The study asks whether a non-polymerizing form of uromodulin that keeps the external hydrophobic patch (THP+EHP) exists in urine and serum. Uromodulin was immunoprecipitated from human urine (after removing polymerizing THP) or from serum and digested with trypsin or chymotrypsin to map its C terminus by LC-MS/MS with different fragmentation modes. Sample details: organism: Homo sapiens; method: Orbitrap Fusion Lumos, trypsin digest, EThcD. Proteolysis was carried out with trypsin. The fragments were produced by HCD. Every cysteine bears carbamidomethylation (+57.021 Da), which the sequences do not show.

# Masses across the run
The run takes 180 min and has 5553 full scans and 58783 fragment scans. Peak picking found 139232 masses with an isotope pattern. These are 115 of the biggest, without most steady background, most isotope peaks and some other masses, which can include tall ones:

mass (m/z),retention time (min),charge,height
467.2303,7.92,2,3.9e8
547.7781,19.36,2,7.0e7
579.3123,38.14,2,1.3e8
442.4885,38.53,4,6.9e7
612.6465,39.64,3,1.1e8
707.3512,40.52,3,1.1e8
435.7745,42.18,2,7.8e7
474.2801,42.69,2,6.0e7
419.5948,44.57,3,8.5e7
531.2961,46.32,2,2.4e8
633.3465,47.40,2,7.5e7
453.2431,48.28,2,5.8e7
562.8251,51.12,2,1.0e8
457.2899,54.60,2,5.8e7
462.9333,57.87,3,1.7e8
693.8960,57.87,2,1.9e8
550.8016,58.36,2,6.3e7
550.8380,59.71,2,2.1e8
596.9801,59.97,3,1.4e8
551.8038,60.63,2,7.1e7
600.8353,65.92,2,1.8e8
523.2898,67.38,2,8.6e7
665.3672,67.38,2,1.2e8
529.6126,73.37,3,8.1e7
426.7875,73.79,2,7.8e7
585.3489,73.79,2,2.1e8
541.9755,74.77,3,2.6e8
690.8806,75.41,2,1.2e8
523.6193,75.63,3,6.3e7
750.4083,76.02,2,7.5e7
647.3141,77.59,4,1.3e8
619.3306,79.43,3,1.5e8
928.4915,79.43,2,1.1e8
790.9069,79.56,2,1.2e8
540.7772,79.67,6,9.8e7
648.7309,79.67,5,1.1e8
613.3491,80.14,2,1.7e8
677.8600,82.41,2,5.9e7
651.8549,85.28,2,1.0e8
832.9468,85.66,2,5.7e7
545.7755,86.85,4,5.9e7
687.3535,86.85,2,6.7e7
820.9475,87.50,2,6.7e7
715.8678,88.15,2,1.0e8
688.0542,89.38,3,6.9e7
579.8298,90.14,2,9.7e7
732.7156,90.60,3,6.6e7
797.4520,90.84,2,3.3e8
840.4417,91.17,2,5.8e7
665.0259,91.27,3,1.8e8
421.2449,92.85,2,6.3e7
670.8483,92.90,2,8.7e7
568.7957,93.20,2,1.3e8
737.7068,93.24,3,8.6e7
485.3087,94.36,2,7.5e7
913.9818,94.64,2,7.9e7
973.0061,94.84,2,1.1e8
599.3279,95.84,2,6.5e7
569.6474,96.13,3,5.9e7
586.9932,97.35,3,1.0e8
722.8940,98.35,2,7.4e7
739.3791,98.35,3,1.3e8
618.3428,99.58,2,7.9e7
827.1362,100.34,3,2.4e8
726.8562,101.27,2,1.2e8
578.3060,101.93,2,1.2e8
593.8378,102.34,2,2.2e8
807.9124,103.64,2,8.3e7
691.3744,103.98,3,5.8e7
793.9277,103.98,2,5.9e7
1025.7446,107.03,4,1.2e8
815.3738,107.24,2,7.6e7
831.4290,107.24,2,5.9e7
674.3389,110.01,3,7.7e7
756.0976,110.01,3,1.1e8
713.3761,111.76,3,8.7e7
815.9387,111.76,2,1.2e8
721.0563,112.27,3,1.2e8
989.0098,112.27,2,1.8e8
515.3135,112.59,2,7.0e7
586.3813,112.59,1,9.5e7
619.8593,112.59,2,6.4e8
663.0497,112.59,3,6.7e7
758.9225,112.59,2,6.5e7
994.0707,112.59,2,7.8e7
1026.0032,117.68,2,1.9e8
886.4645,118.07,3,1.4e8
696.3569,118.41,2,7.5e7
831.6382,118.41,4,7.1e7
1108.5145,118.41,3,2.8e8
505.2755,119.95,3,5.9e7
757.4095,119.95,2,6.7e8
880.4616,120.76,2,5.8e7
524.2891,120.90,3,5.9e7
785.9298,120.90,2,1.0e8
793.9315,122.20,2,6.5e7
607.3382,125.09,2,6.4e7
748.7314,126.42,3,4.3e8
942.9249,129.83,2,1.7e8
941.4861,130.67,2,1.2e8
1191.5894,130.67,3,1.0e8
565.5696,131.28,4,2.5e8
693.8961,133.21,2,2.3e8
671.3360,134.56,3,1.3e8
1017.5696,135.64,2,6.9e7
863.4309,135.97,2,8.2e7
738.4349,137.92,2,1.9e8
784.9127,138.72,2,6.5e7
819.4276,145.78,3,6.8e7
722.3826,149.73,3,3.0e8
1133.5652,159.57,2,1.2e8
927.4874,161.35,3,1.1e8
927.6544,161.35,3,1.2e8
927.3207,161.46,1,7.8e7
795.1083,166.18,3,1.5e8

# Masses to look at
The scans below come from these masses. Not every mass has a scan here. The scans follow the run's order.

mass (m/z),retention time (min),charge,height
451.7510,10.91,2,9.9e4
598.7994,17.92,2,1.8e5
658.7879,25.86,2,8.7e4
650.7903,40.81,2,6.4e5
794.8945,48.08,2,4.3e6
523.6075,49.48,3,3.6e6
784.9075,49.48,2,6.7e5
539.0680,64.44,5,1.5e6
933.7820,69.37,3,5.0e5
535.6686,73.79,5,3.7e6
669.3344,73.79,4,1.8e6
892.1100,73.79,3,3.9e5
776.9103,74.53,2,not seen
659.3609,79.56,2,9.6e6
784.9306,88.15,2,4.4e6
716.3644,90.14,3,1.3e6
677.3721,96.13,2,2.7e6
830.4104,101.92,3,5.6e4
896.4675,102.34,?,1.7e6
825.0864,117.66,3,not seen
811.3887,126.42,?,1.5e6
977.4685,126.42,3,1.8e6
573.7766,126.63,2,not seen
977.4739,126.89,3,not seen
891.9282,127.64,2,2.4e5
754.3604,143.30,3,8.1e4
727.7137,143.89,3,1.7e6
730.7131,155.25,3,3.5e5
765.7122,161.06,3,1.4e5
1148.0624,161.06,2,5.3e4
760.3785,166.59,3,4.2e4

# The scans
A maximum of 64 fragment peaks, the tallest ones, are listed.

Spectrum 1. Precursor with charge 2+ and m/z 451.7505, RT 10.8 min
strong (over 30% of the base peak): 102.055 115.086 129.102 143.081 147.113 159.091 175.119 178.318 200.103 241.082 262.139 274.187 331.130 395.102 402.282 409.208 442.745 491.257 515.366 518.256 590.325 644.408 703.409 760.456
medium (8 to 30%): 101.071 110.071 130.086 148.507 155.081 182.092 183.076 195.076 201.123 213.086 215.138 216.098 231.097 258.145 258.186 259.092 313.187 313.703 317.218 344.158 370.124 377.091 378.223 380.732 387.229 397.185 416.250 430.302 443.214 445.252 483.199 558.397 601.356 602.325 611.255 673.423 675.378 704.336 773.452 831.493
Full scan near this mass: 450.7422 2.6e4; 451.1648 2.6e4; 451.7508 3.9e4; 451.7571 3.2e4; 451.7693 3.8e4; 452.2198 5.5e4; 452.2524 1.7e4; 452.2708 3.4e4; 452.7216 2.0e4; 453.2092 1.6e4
Peak assignments: none
Best candidate: unidentified

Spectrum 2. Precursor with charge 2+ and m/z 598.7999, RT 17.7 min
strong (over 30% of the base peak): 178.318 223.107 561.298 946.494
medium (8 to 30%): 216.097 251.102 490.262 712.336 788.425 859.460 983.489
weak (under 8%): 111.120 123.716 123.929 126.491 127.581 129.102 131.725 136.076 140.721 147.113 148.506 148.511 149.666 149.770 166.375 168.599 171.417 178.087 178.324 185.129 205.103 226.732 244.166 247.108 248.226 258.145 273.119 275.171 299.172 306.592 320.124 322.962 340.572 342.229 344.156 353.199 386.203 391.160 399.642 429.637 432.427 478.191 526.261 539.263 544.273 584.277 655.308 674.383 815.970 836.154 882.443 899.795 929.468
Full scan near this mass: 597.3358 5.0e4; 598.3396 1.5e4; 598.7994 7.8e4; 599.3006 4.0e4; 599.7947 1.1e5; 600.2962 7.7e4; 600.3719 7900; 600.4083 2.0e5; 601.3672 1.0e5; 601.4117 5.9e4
Peak assignments: 147.113 [y1 +K]; 275.171 [y2 +Q]; 490.262 [y4 +SQ]; 561.298 [y5 +A]; 674.383 [y6 +L]; 788.425 [y7 +N]; 859.460 [y8 +A]; 946.494 [y9 +S]; 251.102 [b2 +SY]; 129.102 [y1-H2O]; 258.145 [y2-NH3]; 386.203 [y3-NH3]; 544.273 [y5-NH3]; 929.468 [y9-NH3]; 320.124 [b3-H2O]; 391.160 [b4-H2O]; 223.107 [a2]; 185.129 [internal-LA]; 273.119 [internal-SAN]; 299.172 [internal-ANL]; 344.156 [internal-SQQ]; 136.076 [imm Y]
Best candidate: SYSANLASQQK
Confidence in the match: uncertain
Other contenders: SYSANIASQQK - uncertain
Probable second peptide in the scan: SQTGLGASGAVNH (2+), giving 216.097 [b2]; 584.277 [y6]; 712.336 [y8]; 882.443 [y10]; 983.489 [y11]

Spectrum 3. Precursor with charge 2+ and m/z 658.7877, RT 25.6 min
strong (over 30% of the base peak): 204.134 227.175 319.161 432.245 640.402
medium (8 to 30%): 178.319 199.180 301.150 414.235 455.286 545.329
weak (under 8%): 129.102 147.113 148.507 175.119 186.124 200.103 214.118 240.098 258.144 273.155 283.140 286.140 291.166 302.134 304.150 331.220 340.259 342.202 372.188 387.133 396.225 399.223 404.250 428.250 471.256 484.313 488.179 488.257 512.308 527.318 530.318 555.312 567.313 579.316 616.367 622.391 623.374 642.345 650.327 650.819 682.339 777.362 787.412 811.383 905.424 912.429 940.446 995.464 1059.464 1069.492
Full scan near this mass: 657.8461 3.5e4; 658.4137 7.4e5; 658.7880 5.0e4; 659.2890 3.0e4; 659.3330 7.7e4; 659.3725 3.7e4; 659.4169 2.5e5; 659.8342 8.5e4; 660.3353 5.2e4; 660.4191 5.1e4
Peak assignments: 147.113 [y1 +K]; 204.134 [y2 +G]; 291.166 [y3 +S]; 404.250 [y4 +I]; 567.313 [y5 +Y]; 682.339 [y6 +D]; 811.383 [y7 +E]; 912.429 [y8 +T]; 1059.464 [y9 +M(+15.99)]; 129.102 [y1-H2O]; 186.124 [y2-H2O]; 273.155 [y3-H2O]; 995.464 [y9-CH4SO]; 240.098 [b2-H2O]; 387.133 [b3-H2O]; 488.179 [b4-H2O]
Best candidate: EQM(+15.99)TEDYISGK
Confidence in the match: secure

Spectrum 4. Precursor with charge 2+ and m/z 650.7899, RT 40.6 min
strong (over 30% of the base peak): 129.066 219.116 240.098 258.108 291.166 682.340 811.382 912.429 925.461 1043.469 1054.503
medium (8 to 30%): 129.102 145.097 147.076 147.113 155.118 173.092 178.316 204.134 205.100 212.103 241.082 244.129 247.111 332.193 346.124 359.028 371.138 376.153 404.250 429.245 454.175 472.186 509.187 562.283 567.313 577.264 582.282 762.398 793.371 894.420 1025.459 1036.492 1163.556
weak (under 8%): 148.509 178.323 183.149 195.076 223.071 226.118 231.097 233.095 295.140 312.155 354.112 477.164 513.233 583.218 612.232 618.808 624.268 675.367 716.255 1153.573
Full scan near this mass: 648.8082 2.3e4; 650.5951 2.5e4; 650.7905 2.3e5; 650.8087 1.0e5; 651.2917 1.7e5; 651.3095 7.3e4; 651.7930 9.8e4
Compared with scan 3, this peptide measures about 16.00 Da lighter. Recurring here: that scan's y1, y2, y3, y4, y5, y6, y7 and y8. Shifted by that mass: scan 3's y9 to 1043.469.
Peak assignments: 147.113 [y1 +K]; 204.134 [y2 +G]; 291.166 [y3 +S]; 404.250 [y4 +I]; 567.313 [y5 +Y]; 682.340 [y6 +D]; 811.382 [y7 +E]; 912.429 [y8 +T]; 1043.469 [y9 +M]; 258.108 [b2 +EQ]; 129.102 [y1-H2O]; 793.371 [y7-H2O]; 894.420 [y8-H2O]; 1025.459 [y9-H2O]; 513.233 [y9-H2O^2+]; 577.264 [y10-H2O^2+]; 240.098 [b2-H2O]; 241.082 [b2-NH3]; 371.138 [b3-H2O]; 472.186 [b4-H2O]; 716.255 [b6-H2O]; 205.100 [internal-MT-CO]; 231.097 [internal-TE]; 233.095 [internal-MT]; 346.124 [internal-TED]; 477.164 [internal-MTED]; 509.187 [internal-TEDY]
Best candidate: EQMTEDYISGK
Confidence in the match: secure

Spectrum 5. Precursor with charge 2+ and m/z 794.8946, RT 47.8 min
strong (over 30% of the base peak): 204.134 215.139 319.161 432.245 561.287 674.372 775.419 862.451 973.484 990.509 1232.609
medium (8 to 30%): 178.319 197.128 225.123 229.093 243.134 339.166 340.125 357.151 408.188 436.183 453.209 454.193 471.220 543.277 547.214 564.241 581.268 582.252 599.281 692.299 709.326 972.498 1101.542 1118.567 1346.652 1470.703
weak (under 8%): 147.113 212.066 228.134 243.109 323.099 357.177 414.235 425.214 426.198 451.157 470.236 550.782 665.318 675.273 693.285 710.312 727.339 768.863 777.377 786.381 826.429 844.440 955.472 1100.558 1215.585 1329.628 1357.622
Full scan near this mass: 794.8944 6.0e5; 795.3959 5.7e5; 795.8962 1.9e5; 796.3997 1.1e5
Peak assignments: 147.113 [y1 +K]; 204.134 [y2 +G]; 319.161 [y3 +D]; 432.245 [y4 +L]; 561.287 [y5 +E]; 674.372 [y6 +L]; 775.419 [y7 +T]; 862.451 [y8 +S]; 990.509 [y9 +Q]; 1118.567 [y10 +Q]; 1232.609 [y11 +N]; 1346.652 [y12 +N]; 243.134 [b2 +EL]; 357.177 [b3 +N]; 471.220 [b4 +N]; 599.281 [b5 +Q]; 727.339 [b6 +Q]; 414.235 [y4-H2O]; 543.277 [y5-H2O]; 844.440 [y8-H2O]; 972.498 [y9-H2O]; 973.484 [y9-NH3]; 1100.558 [y10-H2O]; 1101.542 [y10-NH3]; 550.782 [y10-H2O^2+]; 1215.585 [y11-NH3]; 1329.628 [y12-NH3]; 665.318 [y12-NH3^2+]; 225.123 [b2-H2O]; 339.166 [b3-H2O]; 453.209 [b4-H2O]; 454.193 [b4-NH3]; 581.268 [b5-H2O]; 582.252 [b5-NH3]; 709.326 [b6-H2O]; 710.312 [b6-NH3]; 215.139 [a2]; 786.381 [precursor-NH3^2+]; 228.134 [internal-LN]; 229.093 [internal-NN]; 243.109 [internal-NQ]; 357.151 [internal-NNQ]; 470.236 [internal-LNNQ]
Best candidate: ELNNQQSTLELDGK
Confidence in the match: secure

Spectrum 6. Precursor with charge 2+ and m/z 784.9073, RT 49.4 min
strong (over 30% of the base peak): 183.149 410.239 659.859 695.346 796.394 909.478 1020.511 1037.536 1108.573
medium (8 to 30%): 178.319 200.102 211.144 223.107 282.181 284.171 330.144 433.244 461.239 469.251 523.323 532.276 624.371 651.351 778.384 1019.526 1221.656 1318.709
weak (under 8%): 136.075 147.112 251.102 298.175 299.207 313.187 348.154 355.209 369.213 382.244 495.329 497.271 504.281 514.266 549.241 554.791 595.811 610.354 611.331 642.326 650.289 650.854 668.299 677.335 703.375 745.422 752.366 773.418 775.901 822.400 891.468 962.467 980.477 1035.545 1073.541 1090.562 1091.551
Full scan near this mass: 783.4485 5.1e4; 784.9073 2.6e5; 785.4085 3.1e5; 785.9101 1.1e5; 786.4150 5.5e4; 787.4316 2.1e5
Peak assignments: 147.112 [y1 +K]; 284.171 [y2 +H]; 355.209 [y3 +A]; 469.251 [y4 +N]; 695.346 [y6 +PE]; 796.394 [y7 +T]; 909.478 [y8 +I]; 1037.536 [y9 +Q]; 1108.573 [y10 +A]; 554.791 [y10^2+]; 1221.656 [y11 +L]; 611.331 [y11^2+]; 1318.709 [y12 +P]; 659.859 [y12^2+]; 703.375 [y13^2+ +S]; 251.102 [b2 +YS]; 348.154 [b3 +P]; 461.239 [b4 +L]; 532.276 [b5 +A]; 773.418 [b7 +QI]; 677.335 [y6-H2O]; 778.384 [y7-H2O]; 891.468 [y8-H2O]; 1019.526 [y9-H2O]; 1020.511 [y9-NH3]; 1090.562 [y10-H2O]; 1091.551 [y10-NH3]; 650.854 [y12-H2O^2+]; 651.351 [y12-NH3^2+]; 330.144 [b3-H2O]; 514.266 [b5-H2O]; 642.326 [b6-H2O]; 223.107 [a2]; 433.244 [a4]; 504.281 [a5]; 745.422 [a7]; 775.901 [precursor-H2O^2+]; 183.149 [internal-PL-CO]; 200.102 [internal-AQ]; 211.144 [internal-PL]; 282.181 [internal-PLA]; 298.175 [internal-SPL]; 313.187 [internal-LAQ]; 369.213 [internal-SPLA]; 410.239 [internal-PLAQ]; 523.323 [internal-PLAQI]; 549.241 [internal-PENAH]; 624.371 [internal-PLAQIT]; 136.075 [imm Y]
Best candidate: YSPLAQITPENAHK
Confidence in the match: secure

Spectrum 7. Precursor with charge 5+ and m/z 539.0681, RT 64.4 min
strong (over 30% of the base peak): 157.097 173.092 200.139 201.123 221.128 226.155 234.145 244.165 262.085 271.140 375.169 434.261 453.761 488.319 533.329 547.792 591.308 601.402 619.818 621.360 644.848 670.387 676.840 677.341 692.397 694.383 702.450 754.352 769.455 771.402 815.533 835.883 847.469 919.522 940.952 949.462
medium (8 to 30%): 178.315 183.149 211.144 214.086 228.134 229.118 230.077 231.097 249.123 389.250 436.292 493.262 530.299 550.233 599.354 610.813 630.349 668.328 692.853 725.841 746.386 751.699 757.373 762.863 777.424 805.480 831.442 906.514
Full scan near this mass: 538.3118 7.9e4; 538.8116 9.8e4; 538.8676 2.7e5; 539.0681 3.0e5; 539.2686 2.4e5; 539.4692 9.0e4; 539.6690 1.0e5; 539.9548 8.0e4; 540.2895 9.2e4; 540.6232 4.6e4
Peak assignments: 234.145 [y2 +SK]; 434.261 [y4 +SI]; 533.329 [y5 +V]; 670.387 [y6 +H]; 769.455 [y7 +V]; 906.514 [y8 +H]; 453.761 [y8^2+]; 547.792 [y10^2+ +GM]; 591.308 [y11^2+ +S]; 619.818 [y12^2+ +G]; 676.840 [y13^2+ +N]; 762.863 [y15^2+ +GD]; 949.462 [y18^2+ +PLY]; 757.373 [y21^3+ +M(+15.99)PK]; 173.092 [b2 +TA]; 610.813 [y12-H2O^2+]; 668.328 [y13-NH3^2+]; 725.841 [y14-NH3^2+]; 754.352 [y15-NH3^2+]; 835.883 [y16-NH3^2+]; 940.952 [y18-NH3^2+]; 550.233 [b5-H2O]; 493.262 [b9-H2O^2+]; 436.292 [internal-PKPL]; 599.354 [internal-PKPLY]; 677.341 [y13^2+ isotope]
Best candidate: TATFM(+15.99)PKPLYGDNGSGMHVHVSISK as its M+1 isotope
Confidence in the match: secure

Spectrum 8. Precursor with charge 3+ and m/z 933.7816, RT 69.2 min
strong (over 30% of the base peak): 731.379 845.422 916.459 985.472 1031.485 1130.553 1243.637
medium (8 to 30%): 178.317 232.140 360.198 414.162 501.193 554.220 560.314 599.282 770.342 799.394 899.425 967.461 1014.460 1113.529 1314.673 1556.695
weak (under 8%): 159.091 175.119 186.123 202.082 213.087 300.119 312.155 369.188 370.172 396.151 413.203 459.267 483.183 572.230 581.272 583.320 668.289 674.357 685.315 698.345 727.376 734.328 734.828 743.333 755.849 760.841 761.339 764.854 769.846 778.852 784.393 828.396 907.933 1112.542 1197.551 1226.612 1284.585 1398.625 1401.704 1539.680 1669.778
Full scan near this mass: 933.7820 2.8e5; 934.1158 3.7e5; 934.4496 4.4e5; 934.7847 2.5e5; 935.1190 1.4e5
Peak assignments: 175.119 [y1 +R]; 232.140 [y2 +G]; 360.198 [y3 +Q]; 459.267 [y4 +V]; 560.314 [y5 +T]; 674.357 [y6 +N]; 731.379 [y7 +G]; 845.422 [y8 +N]; 916.459 [y9 +A]; 1031.485 [y10 +D]; 1130.553 [y11 +V]; 1243.637 [y12 +I]; 1314.673 [y13 +A]; 1401.704 [y14 +S]; 907.933 [y18^2+]; 202.082 [b2 +SN]; 583.320 [b6]; 698.345 [b7 +D]; 799.394 [b8 +T]; 985.472 [b9 +W]; 1197.551 [b11 +PD]; 599.282 [b11^2+]; 1284.585 [b12 +S]; 1398.625 [b13 +N]; 743.333 [b14^2+ +S]; 1556.695 [b15 +A]; 778.852 [b15^2+]; 1669.778 [b16 +I]; 828.396 [y8-NH3]; 899.425 [y9-NH3]; 1014.460 [y10-NH3]; 1112.542 [y11-H2O]; 1113.529 [y11-NH3]; 1226.612 [y12-NH3]; 369.188 [b4-H2O]; 370.172 [b4-NH3]; 967.461 [b9-H2O]; 734.328 [b14-H2O^2+]; 1539.680 [b15-NH3]; 769.846 [b15-H2O^2+]; 770.342 [b15-NH3^2+]; 186.123 [internal-GK]; 213.087 [internal-PD]; 300.119 [internal-PDS]; 312.155 [internal-PVD]; 413.203 [internal-PVDT]; 414.162 [internal-PDSN]; 501.193 [internal-PDSNS]; 572.230 [internal-PDSNSA]; 159.091 [imm W]; 734.828 [b14-H2O^2+ isotope]
Best candidate: SNGKPVDTWPDSNSAIVDANGNTVQGR
Confidence in the match: secure

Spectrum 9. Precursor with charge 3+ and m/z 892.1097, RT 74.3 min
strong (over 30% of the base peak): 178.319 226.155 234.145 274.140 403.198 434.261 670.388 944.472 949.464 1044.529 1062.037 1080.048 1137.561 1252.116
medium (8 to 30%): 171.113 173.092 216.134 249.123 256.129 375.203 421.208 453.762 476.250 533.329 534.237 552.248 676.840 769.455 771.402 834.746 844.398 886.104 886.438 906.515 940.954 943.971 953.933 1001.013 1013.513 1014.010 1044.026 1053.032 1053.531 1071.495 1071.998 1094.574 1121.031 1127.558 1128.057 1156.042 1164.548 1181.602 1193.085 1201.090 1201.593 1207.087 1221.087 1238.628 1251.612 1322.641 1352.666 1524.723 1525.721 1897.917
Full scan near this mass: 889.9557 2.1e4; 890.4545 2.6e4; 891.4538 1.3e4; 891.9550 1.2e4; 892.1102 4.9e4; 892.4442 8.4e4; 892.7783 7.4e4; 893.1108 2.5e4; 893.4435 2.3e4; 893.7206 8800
Peak assignments: 234.145 [y2 +SK]; 434.261 [y4 +SI]; 533.329 [y5 +V]; 670.388 [y6 +H]; 769.455 [y7 +V]; 906.515 [y8 +H]; 453.762 [y8^2+]; 1094.574 [y10 +GM]; 1181.602 [y11 +S]; 1238.628 [y12 +G]; 1352.666 [y13 +N]; 676.840 [y13^2+]; 1524.723 [y15 +GD]; 844.398 [y16^2+ +Y]; 1897.917 [y18 +PL]; 949.464 [y18^2+]; 1013.513 [y19^2+ +K]; 1062.037 [y20^2+ +P]; 1127.558 [y21^2+ +M]; 1201.090 [y22^2+ +F]; 1251.612 [y23^2+ +T]; 834.746 [y23^3+]; 173.092 [b2 +TA]; 274.140 [b3 +T]; 421.208 [b4 +F]; 552.248 [b5 +M]; 1322.641 [b12]; 1071.495 [b20^2+]; 1121.031 [b21^2+ +V]; 1164.548 [b22^2+ +S]; 1221.087 [b23^2+ +I]; 216.134 [y2-H2O]; 940.954 [y18-NH3^2+]; 1053.032 [y20-H2O^2+]; 1053.531 [y20-NH3^2+]; 256.129 [b3-H2O]; 403.198 [b4-H2O]; 534.237 [b5-H2O]; 1156.042 [b22-NH3^2+]; 886.104 [precursor-H2O^3+]; 886.438 [precursor-NH3^3+]; 226.155 [internal-PK]; 249.123 [internal-TF]; 1014.010 [y19^2+ isotope]; 1071.998 [b20^2+ isotope]; 1128.057 [y21^2+ isotope]; 1201.593 [y22^2+ isotope]; 1252.116 [y23^2+ isotope]; 1525.721 [y15 isotope]
Best candidate: TATFMPKPLYGDNGSGMHVHVSISK
Confidence in the match: secure

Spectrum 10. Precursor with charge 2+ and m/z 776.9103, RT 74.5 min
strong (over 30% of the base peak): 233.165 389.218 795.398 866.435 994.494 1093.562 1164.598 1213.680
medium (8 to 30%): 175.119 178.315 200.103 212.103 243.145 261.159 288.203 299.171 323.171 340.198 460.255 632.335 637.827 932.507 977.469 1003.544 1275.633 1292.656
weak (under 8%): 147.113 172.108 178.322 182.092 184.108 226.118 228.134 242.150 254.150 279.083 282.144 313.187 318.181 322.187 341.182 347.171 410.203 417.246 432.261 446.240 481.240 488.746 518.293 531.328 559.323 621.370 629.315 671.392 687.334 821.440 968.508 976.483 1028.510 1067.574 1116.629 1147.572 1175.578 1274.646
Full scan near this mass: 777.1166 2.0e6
Peak assignments: 175.119 [y1 +R]; 288.203 [y2 +I]; 417.246 [y3 +E]; 518.293 [y4 +T]; 632.335 [y5 +N]; 795.398 [y6 +Y]; 866.435 [y7 +A]; 994.494 [y8 +Q]; 1093.562 [y9 +V]; 1164.598 [y10 +A]; 1292.656 [y11 +Q]; 261.159 [b2 +FI]; 389.218 [b3 +Q]; 460.255 [b4 +A]; 559.323 [b5 +V]; 976.483 [y8-H2O]; 977.469 [y8-NH3]; 488.746 [y8-H2O^2+]; 1147.572 [y10-NH3]; 1274.646 [y11-H2O]; 1275.633 [y11-NH3]; 637.827 [y11-H2O^2+]; 233.165 [a2]; 432.261 [a4]; 531.328 [a5]; 172.108 [internal-QA-CO]; 200.103 [internal-QA]; 228.134 [internal-VQ]; 242.150 [internal-IQ]; 299.171 [internal-QAV]; 313.187 [internal-IQA]
Best candidate: FIQAVQAYNTEIR
Confidence in the match: secure

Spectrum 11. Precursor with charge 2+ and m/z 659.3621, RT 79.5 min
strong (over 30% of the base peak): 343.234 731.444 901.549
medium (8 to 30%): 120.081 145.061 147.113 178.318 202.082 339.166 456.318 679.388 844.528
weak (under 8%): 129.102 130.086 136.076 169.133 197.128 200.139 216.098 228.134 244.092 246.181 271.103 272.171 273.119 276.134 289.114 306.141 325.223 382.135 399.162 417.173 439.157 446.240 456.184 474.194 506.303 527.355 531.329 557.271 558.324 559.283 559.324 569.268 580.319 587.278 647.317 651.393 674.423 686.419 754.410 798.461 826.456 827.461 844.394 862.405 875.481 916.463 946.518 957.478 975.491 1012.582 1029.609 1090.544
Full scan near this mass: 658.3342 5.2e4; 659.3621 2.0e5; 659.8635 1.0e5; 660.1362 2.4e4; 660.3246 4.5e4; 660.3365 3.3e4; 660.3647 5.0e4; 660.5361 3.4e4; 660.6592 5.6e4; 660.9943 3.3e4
Peak assignments: 147.113 [y1 +K]; 246.181 [y2 +V]; 343.234 [y3 +P]; 456.318 [y4 +I]; 527.355 [y5 +A]; 674.423 [y6 +F]; 731.444 [y7 +G]; 844.528 [y8 +I]; 901.549 [y9 +G]; 1029.609 [y10 +Q]; 145.061 [b2 +SG]; 202.082 [b3 +G]; 289.114 [b4 +S]; 417.173 [b5 +Q]; 474.194 [b6 +G]; 587.278 [b7 +I]; 862.405 [b10 +GFA]; 975.491 [b11 +I]; 129.102 [y1-H2O]; 130.086 [y1-NH3]; 325.223 [y3-H2O]; 1012.582 [y10-NH3]; 271.103 [b4-H2O]; 399.162 [b5-H2O]; 456.184 [b6-H2O]; 569.268 [b7-H2O]; 844.394 [b10-H2O]; 957.478 [b11-H2O]; 559.283 [a7]; 169.133 [internal-PV-CO]; 197.128 [internal-PV]; 216.098 [internal-SQ]; 228.134 [internal-GIG]; 273.119 [internal-GSQ]; 276.134 [internal-GFA]; 120.081 [imm F]
Best candidate: SGGSQGIGFAIPVK
Confidence in the match: secure

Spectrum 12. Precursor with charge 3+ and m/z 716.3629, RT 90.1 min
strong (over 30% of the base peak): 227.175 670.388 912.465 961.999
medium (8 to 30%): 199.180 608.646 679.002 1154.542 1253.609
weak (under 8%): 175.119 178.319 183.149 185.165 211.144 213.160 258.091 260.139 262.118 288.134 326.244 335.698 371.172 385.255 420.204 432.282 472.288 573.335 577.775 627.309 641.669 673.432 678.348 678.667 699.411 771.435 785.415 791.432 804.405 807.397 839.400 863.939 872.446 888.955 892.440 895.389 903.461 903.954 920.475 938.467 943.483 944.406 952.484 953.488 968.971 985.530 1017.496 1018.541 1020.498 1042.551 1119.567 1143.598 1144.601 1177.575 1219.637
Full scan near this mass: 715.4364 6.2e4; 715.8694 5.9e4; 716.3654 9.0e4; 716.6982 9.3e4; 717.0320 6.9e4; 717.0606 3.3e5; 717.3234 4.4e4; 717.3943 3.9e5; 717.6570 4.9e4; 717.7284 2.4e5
Peak assignments: 432.282 [y4]; 678.348 [y6 +MD]; 791.432 [y7 +L]; 920.475 [y8 +E]; 1177.575 [y10 +EQ]; 888.955 [y16^2+]; 968.971 [y17^2+ +C]; 1017.496 [y18^2+ +P]; 678.667 [y18^3+]; 211.144 [b2 +IP]; 371.172 [b3 +C]; 952.484 [b9-H2O]; 183.149 [a2]; 679.002 [y18^3+ isotope]
Best candidate: IPCGLEATKEQELMDLTAK
Confidence in the match: probable

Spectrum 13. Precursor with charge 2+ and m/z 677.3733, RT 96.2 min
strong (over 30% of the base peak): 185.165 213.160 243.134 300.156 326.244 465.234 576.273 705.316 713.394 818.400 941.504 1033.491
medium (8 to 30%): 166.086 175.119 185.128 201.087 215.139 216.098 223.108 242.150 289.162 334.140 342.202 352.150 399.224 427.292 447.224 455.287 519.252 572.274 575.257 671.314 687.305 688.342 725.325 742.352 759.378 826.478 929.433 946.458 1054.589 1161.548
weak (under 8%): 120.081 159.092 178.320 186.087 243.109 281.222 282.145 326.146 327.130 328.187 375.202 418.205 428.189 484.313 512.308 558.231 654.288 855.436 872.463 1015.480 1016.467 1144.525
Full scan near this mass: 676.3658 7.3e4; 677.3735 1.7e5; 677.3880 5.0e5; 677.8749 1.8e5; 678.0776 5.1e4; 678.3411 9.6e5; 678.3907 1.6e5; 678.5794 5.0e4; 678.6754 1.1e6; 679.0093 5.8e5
Peak assignments: 175.119 [y1 +R]; 375.202 [y3 +AE]; 713.394 [y7]; 826.478 [y8 +L]; 941.504 [y9 +D]; 1054.589 [y10 +I]; 201.087 [b2 +EA]; 300.156 [b3 +V]; 282.145 [b3-H2O]
Best candidate: EAVIDLPAGLAER
Confidence in the match: secure
Probable second peptide in the scan: ANQNFLALQSQLEGTENR (3+), giving 186.087 [b2]; 289.162 [y2]; 418.205 [y3]; 428.189 [b4]; 519.252 [y4]; 575.257 [b5]; 576.273 [y5]; 688.342 [b6]; 705.316 [y6]; 759.378 [b7]; 818.400 [y7]; 872.463 [b8]; 946.458 [y8]; 1033.491 [y9]; 1161.548 [y10]

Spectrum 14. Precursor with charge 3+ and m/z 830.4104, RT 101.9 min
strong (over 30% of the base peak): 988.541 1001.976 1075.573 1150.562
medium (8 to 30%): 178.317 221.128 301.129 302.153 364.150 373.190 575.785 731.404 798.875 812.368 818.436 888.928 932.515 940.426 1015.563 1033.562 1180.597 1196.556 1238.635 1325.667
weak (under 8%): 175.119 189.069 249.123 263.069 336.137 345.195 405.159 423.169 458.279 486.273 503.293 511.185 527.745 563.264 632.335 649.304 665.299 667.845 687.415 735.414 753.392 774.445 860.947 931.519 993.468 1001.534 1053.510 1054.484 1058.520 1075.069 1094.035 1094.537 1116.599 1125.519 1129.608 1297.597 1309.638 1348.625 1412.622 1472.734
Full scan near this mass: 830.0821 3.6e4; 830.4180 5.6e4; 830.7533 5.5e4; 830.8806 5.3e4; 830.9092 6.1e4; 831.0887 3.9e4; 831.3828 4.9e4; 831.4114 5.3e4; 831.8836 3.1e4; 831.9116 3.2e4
Peak assignments: 175.119 [y1 +R]; 687.415 [y6]; 774.445 [y7 +S]; 932.515 [y9 +TG]; 1033.562 [y10 +T]; 1180.597 [y11 +M(+15.99)]; 301.129 [b2 +YH]; 753.392 [b6]; 1054.484 [b9 +GED]; 527.745 [b9^2+]; 1125.519 [b10 +A]; 563.264 [b10^2+]; 1196.556 [b11 +A]; 1309.638 [b12 +L]; 1116.599 [y11-CH4SO]
Best candidate: YHPELLGEDAALM(+15.99)TTGSSQALLR
Confidence in the match: probable

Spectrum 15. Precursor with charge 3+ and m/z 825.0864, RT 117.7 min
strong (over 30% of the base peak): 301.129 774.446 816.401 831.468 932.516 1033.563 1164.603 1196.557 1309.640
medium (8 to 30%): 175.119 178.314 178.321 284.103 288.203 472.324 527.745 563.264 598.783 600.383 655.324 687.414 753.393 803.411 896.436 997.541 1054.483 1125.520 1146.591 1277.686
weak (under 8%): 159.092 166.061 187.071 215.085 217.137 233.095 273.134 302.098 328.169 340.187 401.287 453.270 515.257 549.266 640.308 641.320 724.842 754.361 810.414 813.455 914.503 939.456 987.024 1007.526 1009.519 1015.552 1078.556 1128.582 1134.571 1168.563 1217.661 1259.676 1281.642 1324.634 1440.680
Against scan 14, this peptide measures about 15.97 Da lighter. Recurring here: scan 14's b10^2+, b11, b12, y1, y6, y7, y9 and y10. Moved by the same mass: scan 14's y11 to 1164.603.
Peak assignments: 175.119 [y1 +R]; 288.203 [y2 +L]; 401.287 [y3 +L]; 472.324 [y4 +A]; 600.383 [y5 +Q]; 687.414 [y6 +S]; 774.446 [y7 +S]; 831.468 [y8 +G]; 932.516 [y9 +T]; 1033.563 [y10 +T]; 1164.603 [y11 +M]; 1277.686 [y12 +L]; 301.129 [b2 +YH]; 640.308 [b5 +PEL]; 753.393 [b6 +L]; 810.414 [b7 +G]; 939.456 [b8 +E]; 1054.483 [b9 +D]; 527.745 [b9^2+]; 1125.520 [b10 +A]; 563.264 [b10^2+]; 1196.557 [b11 +A]; 598.783 [b11^2+]; 1309.640 [b12 +L]; 655.324 [b12^2+]; 1440.680 [b13 +M]; 813.455 [y8-H2O]; 914.503 [y9-H2O]; 1015.552 [y10-H2O]; 1146.591 [y11-H2O]; 1259.676 [y12-H2O]; 1078.556 [y21-NH3^2+]; 273.134 [a2]; 1168.563 [a11]; 1281.642 [a12]; 187.071 [internal-GE]; 215.085 [internal-MT-H2O]; 233.095 [internal-MT]; 302.098 [internal-GED]; 340.187 [internal-PEL]; 453.270 [internal-PELL]
Best candidate: YHPELLGEDAALMTTGSSQALLR
Confidence in the match: secure

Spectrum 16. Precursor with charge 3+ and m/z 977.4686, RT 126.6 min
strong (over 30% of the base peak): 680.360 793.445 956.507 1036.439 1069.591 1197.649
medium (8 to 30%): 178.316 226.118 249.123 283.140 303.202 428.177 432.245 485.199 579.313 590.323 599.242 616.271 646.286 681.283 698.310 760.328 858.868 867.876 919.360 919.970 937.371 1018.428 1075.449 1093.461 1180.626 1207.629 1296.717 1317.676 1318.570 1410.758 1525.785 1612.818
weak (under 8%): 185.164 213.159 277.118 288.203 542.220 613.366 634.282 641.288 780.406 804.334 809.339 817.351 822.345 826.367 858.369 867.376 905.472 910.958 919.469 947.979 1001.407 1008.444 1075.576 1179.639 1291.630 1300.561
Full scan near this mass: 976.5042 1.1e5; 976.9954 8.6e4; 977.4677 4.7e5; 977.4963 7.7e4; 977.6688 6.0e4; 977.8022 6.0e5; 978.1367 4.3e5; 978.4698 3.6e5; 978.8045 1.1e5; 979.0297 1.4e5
Peak assignments: 303.202 [y3 +GVK]; 432.245 [y4 +E]; 579.313 [y5 +F]; 680.360 [y6 +T]; 793.445 [y7 +I]; 956.507 [y8 +Y]; 1069.591 [y9 +L]; 1197.649 [y10 +Q]; 1296.717 [y11 +V]; 1410.758 [y12 +N]; 1525.785 [y13 +D]; 1612.818 [y14 +S]; 919.469 [y16^2+ +PQ]; 947.979 [y17^2+ +G]; 277.118 [b2 +EF]; 634.282 [b5 +NKD]; 822.345 [b7 +GM]; 937.371 [b8 +D]; 1036.439 [b9 +V]; 1093.461 [b10 +G]; 1318.570 [b12 +PQ]; 867.376 [b16^2+]; 1179.639 [y10-H2O]; 1180.626 [y10-NH3]; 590.323 [y10-H2O^2+]; 910.958 [y16-NH3^2+]; 616.271 [b5-H2O]; 804.334 [b7-H2O]; 919.360 [b8-H2O]; 1018.428 [b9-H2O]; 1075.449 [b10-H2O]; 1300.561 [b12-H2O]; 858.369 [b16-H2O^2+]; 858.868 [b16-NH3^2+]; 249.123 [a2]; 1008.444 [a9]; 226.118 [internal-PQ]; 283.140 [internal-GPQ]; 428.177 [internal-PQSD]; 542.220 [internal-PQSDN]; 641.288 [internal-PQSDNV]; 867.876 [b16^2+ isotope]; 919.970 [y16^2+ isotope]
Best candidate: EFNKDGMDVGPQSDNVQLYITFEGVK
Confidence in the match: secure

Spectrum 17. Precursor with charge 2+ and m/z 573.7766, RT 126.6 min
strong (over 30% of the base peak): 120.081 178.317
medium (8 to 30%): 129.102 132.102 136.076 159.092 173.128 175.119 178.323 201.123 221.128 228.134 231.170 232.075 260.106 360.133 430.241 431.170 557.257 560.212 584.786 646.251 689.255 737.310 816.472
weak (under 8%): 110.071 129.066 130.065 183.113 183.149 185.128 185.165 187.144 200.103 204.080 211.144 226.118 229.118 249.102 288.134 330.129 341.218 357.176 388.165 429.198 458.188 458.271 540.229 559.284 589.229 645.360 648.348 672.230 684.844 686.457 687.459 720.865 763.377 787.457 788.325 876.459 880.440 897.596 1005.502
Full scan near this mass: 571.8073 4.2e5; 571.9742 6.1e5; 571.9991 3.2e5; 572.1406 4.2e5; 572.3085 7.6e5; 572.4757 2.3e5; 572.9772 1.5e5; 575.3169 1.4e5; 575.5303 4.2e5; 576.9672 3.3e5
Peak assignments: none
Best candidate: none found

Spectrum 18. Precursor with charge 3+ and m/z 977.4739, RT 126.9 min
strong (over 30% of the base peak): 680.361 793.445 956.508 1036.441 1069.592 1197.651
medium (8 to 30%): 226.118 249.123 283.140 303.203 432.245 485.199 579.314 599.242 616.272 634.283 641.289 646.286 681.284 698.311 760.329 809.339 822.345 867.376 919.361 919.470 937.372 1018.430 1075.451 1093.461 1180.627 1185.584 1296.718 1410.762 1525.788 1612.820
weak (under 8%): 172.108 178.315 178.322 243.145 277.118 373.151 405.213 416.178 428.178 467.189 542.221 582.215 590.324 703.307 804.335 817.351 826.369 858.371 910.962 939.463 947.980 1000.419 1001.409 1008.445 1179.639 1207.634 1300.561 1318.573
Same precursor as scan 16 and at about the same time. Shared peaks include scan 16's y9, y10, y11, y12, y13, y14, y16^2+ and y17^2+.
Peak assignments: 303.203 [y3 +GVK]; 432.245 [y4 +E]; 579.314 [y5 +F]; 680.361 [y6 +T]; 793.445 [y7 +I]; 956.508 [y8 +Y]; 1069.592 [y9 +L]; 1197.651 [y10 +Q]; 1296.718 [y11 +V]; 1410.762 [y12 +N]; 1525.788 [y13 +D]; 1612.820 [y14 +S]; 919.470 [y16^2+ +PQ]; 947.980 [y17^2+ +G]; 277.118 [b2 +EF]; 634.283 [b5 +NKD]; 822.345 [b7 +GM]; 937.372 [b8 +D]; 1036.441 [b9 +V]; 1093.461 [b10 +G]; 1318.573 [b12 +PQ]; 703.307 [b13^2+ +S]; 867.376 [b16^2+ +DNV]; 1179.639 [y10-H2O]; 1180.627 [y10-NH3]; 590.324 [y10-H2O^2+]; 910.962 [y16-NH3^2+]; 939.463 [y17-NH3^2+]; 373.151 [b3-H2O]; 616.272 [b5-H2O]; 804.335 [b7-H2O]; 919.361 [b8-H2O]; 1018.430 [b9-H2O]; 1075.451 [b10-H2O]; 1300.561 [b12-H2O]; 858.371 [b16-H2O^2+]; 249.123 [a2]; 1008.445 [a9]; 226.118 [internal-PQ]; 243.145 [internal-NK]; 283.140 [internal-GPQ]; 405.213 [internal-QLY]; 416.178 [internal-SDNV]; 428.178 [internal-PQSD]; 542.221 [internal-PQSDN]; 641.289 [internal-PQSDNV]
Best candidate: EFNKDGMDVGPQSDNVQLYITFEGVK
Confidence in the match: probable

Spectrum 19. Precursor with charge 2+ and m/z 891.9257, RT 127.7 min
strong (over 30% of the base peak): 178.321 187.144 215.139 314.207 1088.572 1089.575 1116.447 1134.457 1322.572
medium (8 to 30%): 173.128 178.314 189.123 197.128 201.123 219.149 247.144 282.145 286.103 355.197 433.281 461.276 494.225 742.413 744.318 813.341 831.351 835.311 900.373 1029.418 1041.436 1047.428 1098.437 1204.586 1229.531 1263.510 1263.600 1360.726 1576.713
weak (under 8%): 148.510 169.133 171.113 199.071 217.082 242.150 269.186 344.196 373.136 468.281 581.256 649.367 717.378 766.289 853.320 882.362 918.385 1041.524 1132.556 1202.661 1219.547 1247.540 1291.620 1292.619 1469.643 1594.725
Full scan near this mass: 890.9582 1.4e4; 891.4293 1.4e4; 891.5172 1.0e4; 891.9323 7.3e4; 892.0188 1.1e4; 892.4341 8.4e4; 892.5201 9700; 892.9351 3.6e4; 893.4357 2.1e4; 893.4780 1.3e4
Peak assignments: none
Best candidate: not identified

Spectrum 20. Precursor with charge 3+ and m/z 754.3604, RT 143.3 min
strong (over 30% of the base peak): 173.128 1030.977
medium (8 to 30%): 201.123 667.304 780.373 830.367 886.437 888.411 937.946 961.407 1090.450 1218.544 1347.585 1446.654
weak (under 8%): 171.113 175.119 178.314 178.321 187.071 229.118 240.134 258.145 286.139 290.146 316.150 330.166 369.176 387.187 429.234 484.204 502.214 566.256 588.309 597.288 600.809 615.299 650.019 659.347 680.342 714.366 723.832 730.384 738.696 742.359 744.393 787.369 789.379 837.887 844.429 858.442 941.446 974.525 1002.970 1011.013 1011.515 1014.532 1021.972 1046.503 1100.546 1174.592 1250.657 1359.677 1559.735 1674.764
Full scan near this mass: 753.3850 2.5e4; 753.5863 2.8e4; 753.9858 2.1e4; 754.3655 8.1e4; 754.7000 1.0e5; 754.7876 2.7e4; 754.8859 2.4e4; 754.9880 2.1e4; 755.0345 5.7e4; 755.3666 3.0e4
Peak assignments: 175.119 [y1 +R]; 290.146 [y2 +D]; 566.256 [y4 +FE]; 667.304 [y5 +T]; 830.367 [y6 +Y]; 961.407 [y7 +M]; 1090.450 [y8 +E]; 1218.544 [y9 +K]; 1347.585 [y10 +E]; 1446.654 [y11 +V]; 723.832 [y11^2+]; 1559.735 [y12 +I]; 780.373 [y12^2+]; 1674.764 [y13 +D]; 837.887 [y13^2+]; 888.411 [y14^2+ +T]; 937.946 [y15^2+ +V]; 1030.977 [y17^2+ +GE]; 201.123 [b2 +SI]; 258.145 [b3 +G]; 387.187 [b4 +E]; 1021.972 [y17-H2O^2+]; 240.134 [b3-H2O]; 369.176 [b4-H2O]; 789.379 [b14-NH3^2+]; 173.128 [a2]; 171.113 [internal-IG]; 187.071 [internal-GE]; 229.118 [internal-EV]; 286.139 [internal-GEV]; 316.150 [internal-VTD]; 330.166 [internal-EVT]; 429.234 [internal-VTDI]
Best candidate: SIGEVTDIVEKEMYTFEDR
Confidence in the match: secure

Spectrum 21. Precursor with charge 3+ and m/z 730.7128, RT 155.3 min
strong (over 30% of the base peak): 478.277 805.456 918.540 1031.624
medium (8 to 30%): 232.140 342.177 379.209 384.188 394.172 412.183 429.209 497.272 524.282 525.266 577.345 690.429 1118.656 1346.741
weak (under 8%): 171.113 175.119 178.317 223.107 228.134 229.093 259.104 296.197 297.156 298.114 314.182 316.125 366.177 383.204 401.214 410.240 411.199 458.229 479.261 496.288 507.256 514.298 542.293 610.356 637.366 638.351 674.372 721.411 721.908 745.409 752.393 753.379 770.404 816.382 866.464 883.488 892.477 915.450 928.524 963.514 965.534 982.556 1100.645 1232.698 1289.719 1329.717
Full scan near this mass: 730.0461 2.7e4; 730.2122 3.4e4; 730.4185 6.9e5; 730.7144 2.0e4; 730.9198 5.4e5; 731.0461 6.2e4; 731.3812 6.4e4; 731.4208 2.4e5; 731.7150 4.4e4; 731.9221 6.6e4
Peak assignments: none
Best candidate: none found
Some peaks fit a peptide that may have been co-isolated: LGGNSLLDLVVFGR (2+), giving 171.113 [b2]; 175.119 [y1]; 228.134 [b3]; 232.140 [y2]; 342.177 [b4]; 379.209 [y3]; 429.209 [b5]; 478.277 [y4]; 542.293 [b6]; 577.345 [y5]; 690.429 [y6]; 770.404 [b8]; 805.456 [y7]; 883.488 [b9]; 918.540 [y8]; 982.556 [b10]; 1031.624 [y9]; 1118.656 [y10]; 1232.698 [y11]; 1289.719 [y12]; 1346.741 [y13]

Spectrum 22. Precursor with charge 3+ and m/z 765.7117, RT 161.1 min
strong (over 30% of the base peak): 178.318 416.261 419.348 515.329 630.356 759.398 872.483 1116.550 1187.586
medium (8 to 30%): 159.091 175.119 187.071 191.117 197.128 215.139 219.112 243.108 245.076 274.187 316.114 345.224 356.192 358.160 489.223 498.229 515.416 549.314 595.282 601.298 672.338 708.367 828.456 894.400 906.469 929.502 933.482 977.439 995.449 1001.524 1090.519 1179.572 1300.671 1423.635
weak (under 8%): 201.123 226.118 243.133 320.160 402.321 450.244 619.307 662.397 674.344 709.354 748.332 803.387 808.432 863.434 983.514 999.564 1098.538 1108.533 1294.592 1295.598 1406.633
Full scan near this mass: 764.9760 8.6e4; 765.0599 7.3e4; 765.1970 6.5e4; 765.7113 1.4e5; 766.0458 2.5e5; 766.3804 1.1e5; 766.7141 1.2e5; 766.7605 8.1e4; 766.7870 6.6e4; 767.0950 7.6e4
Peak assignments: 175.119 [y1 +R]; 274.187 [y2 +V]; 345.224 [y3 +A]; 416.261 [y4 +A]; 515.329 [y5 +V]; 630.356 [y6 +D]; 759.398 [y7 +E]; 872.483 [y8 +L]; 1001.524 [y9 +E]; 1116.550 [y10 +D]; 1187.586 [y11 +A]; 1300.671 [y12 +L]; 219.112 [b2 +FA]; 320.160 [b3 +T]; 619.307 [b6 +EGL]; 894.400 [b8 +M(+15.99)Q]; 995.449 [b9 +T]; 1108.533 [b10 +L]; 1179.572 [b11 +A]; 1294.592 [b12 +D]; 1423.635 [b13 +E]; 983.514 [y9-H2O]; 1098.538 [y10-H2O]; 601.298 [b6-H2O]; 748.332 [b7-H2O]; 977.439 [b9-H2O]; 1090.519 [b10-H2O]; 191.117 [a2]; 187.071 [internal-EG]; 197.128 [internal-TL-H2O]; 215.139 [internal-TL]; 243.133 [internal-EL]; 245.076 [internal-DE]; 316.114 [internal-ADE]; 358.160 [internal-DEL]; 1295.598 [b12 isotope]
Best candidate: FATEGLM(+15.99)QTLADELEDVAAVR
Confidence in the match: secure

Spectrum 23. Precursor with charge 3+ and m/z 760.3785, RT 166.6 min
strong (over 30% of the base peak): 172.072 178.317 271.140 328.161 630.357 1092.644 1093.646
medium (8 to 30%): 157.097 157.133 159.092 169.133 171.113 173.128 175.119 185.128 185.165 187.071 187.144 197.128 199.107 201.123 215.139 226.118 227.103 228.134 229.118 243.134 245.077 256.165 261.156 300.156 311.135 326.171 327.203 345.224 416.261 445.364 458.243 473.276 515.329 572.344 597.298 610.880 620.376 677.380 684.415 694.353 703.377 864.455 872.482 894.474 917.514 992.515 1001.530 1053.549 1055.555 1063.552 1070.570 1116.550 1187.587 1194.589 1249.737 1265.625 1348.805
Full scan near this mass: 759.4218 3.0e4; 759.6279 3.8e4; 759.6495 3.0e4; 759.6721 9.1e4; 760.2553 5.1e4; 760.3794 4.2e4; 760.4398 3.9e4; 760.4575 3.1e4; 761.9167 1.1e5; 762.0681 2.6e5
Compared with scan 22, this peptide measures about 16.00 Da lighter. Recurring here: that scan's y3, y4, y5, y6, y8, y9, y10 and y11.
Peak assignments: 175.119 [y1 +R]; 345.224 [y3 +AV]; 416.261 [y4 +A]; 515.329 [y5 +V]; 630.357 [y6 +D]; 872.482 [y8 +LE]; 1001.530 [y9 +E]; 1116.550 [y10 +D]; 1187.587 [y11 +A]
Best candidate: FATEGLMQTLADELEDVAAVR
Confidence in the match: probable

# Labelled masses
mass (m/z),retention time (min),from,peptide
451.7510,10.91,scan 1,unknown
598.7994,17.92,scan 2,SYSANLASQQK (I or L uncertain)
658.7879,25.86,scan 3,EQM(+15.99)TEDYISGK
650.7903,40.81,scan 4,EQMTEDYISGK
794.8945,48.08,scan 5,ELNNQQSTLELDGK
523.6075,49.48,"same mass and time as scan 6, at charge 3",YSPLAQITPENAHK
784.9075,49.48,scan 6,YSPLAQITPENAHK
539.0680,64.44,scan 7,TATFM(+15.99)PKPLYGDNGSGMHVHVSISK as its M+1 isotope
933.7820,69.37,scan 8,SNGKPVDTWPDSNSAIVDANGNTVQGR
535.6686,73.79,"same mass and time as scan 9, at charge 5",TATFMPKPLYGDNGSGMHVHVSISK
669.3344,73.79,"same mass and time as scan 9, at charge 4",TATFMPKPLYGDNGSGMHVHVSISK
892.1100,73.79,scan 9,TATFMPKPLYGDNGSGMHVHVSISK
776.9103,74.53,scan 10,FIQAVQAYNTEIR
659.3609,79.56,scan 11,SGGSQGIGFAIPVK
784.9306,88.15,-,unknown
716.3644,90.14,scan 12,IPCGLEATKEQELMDLTAK
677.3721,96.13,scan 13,EAVIDLPAGLAER
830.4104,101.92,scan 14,YHPELLGEDAALM(+15.99)TTGSSQALLR
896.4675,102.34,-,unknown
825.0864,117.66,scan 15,YHPELLGEDAALMTTGSSQALLR
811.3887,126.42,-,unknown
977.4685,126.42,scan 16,EFNKDGMDVGPQSDNVQLYITFEGVK
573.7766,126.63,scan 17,unknown
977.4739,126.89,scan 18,EFNKDGMDVGPQSDNVQLYITFEGVK
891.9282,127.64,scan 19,unknown
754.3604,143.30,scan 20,SIGEVTDIVEKEMYTFEDR
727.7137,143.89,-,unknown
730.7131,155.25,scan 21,unknown
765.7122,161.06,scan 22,FATEGLM(+15.99)QTLADELEDVAAVR
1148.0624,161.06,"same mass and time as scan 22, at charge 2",FATEGLM(+15.99)QTLADELEDVAAVR
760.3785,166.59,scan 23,FATEGLMQTLADELEDVAAVR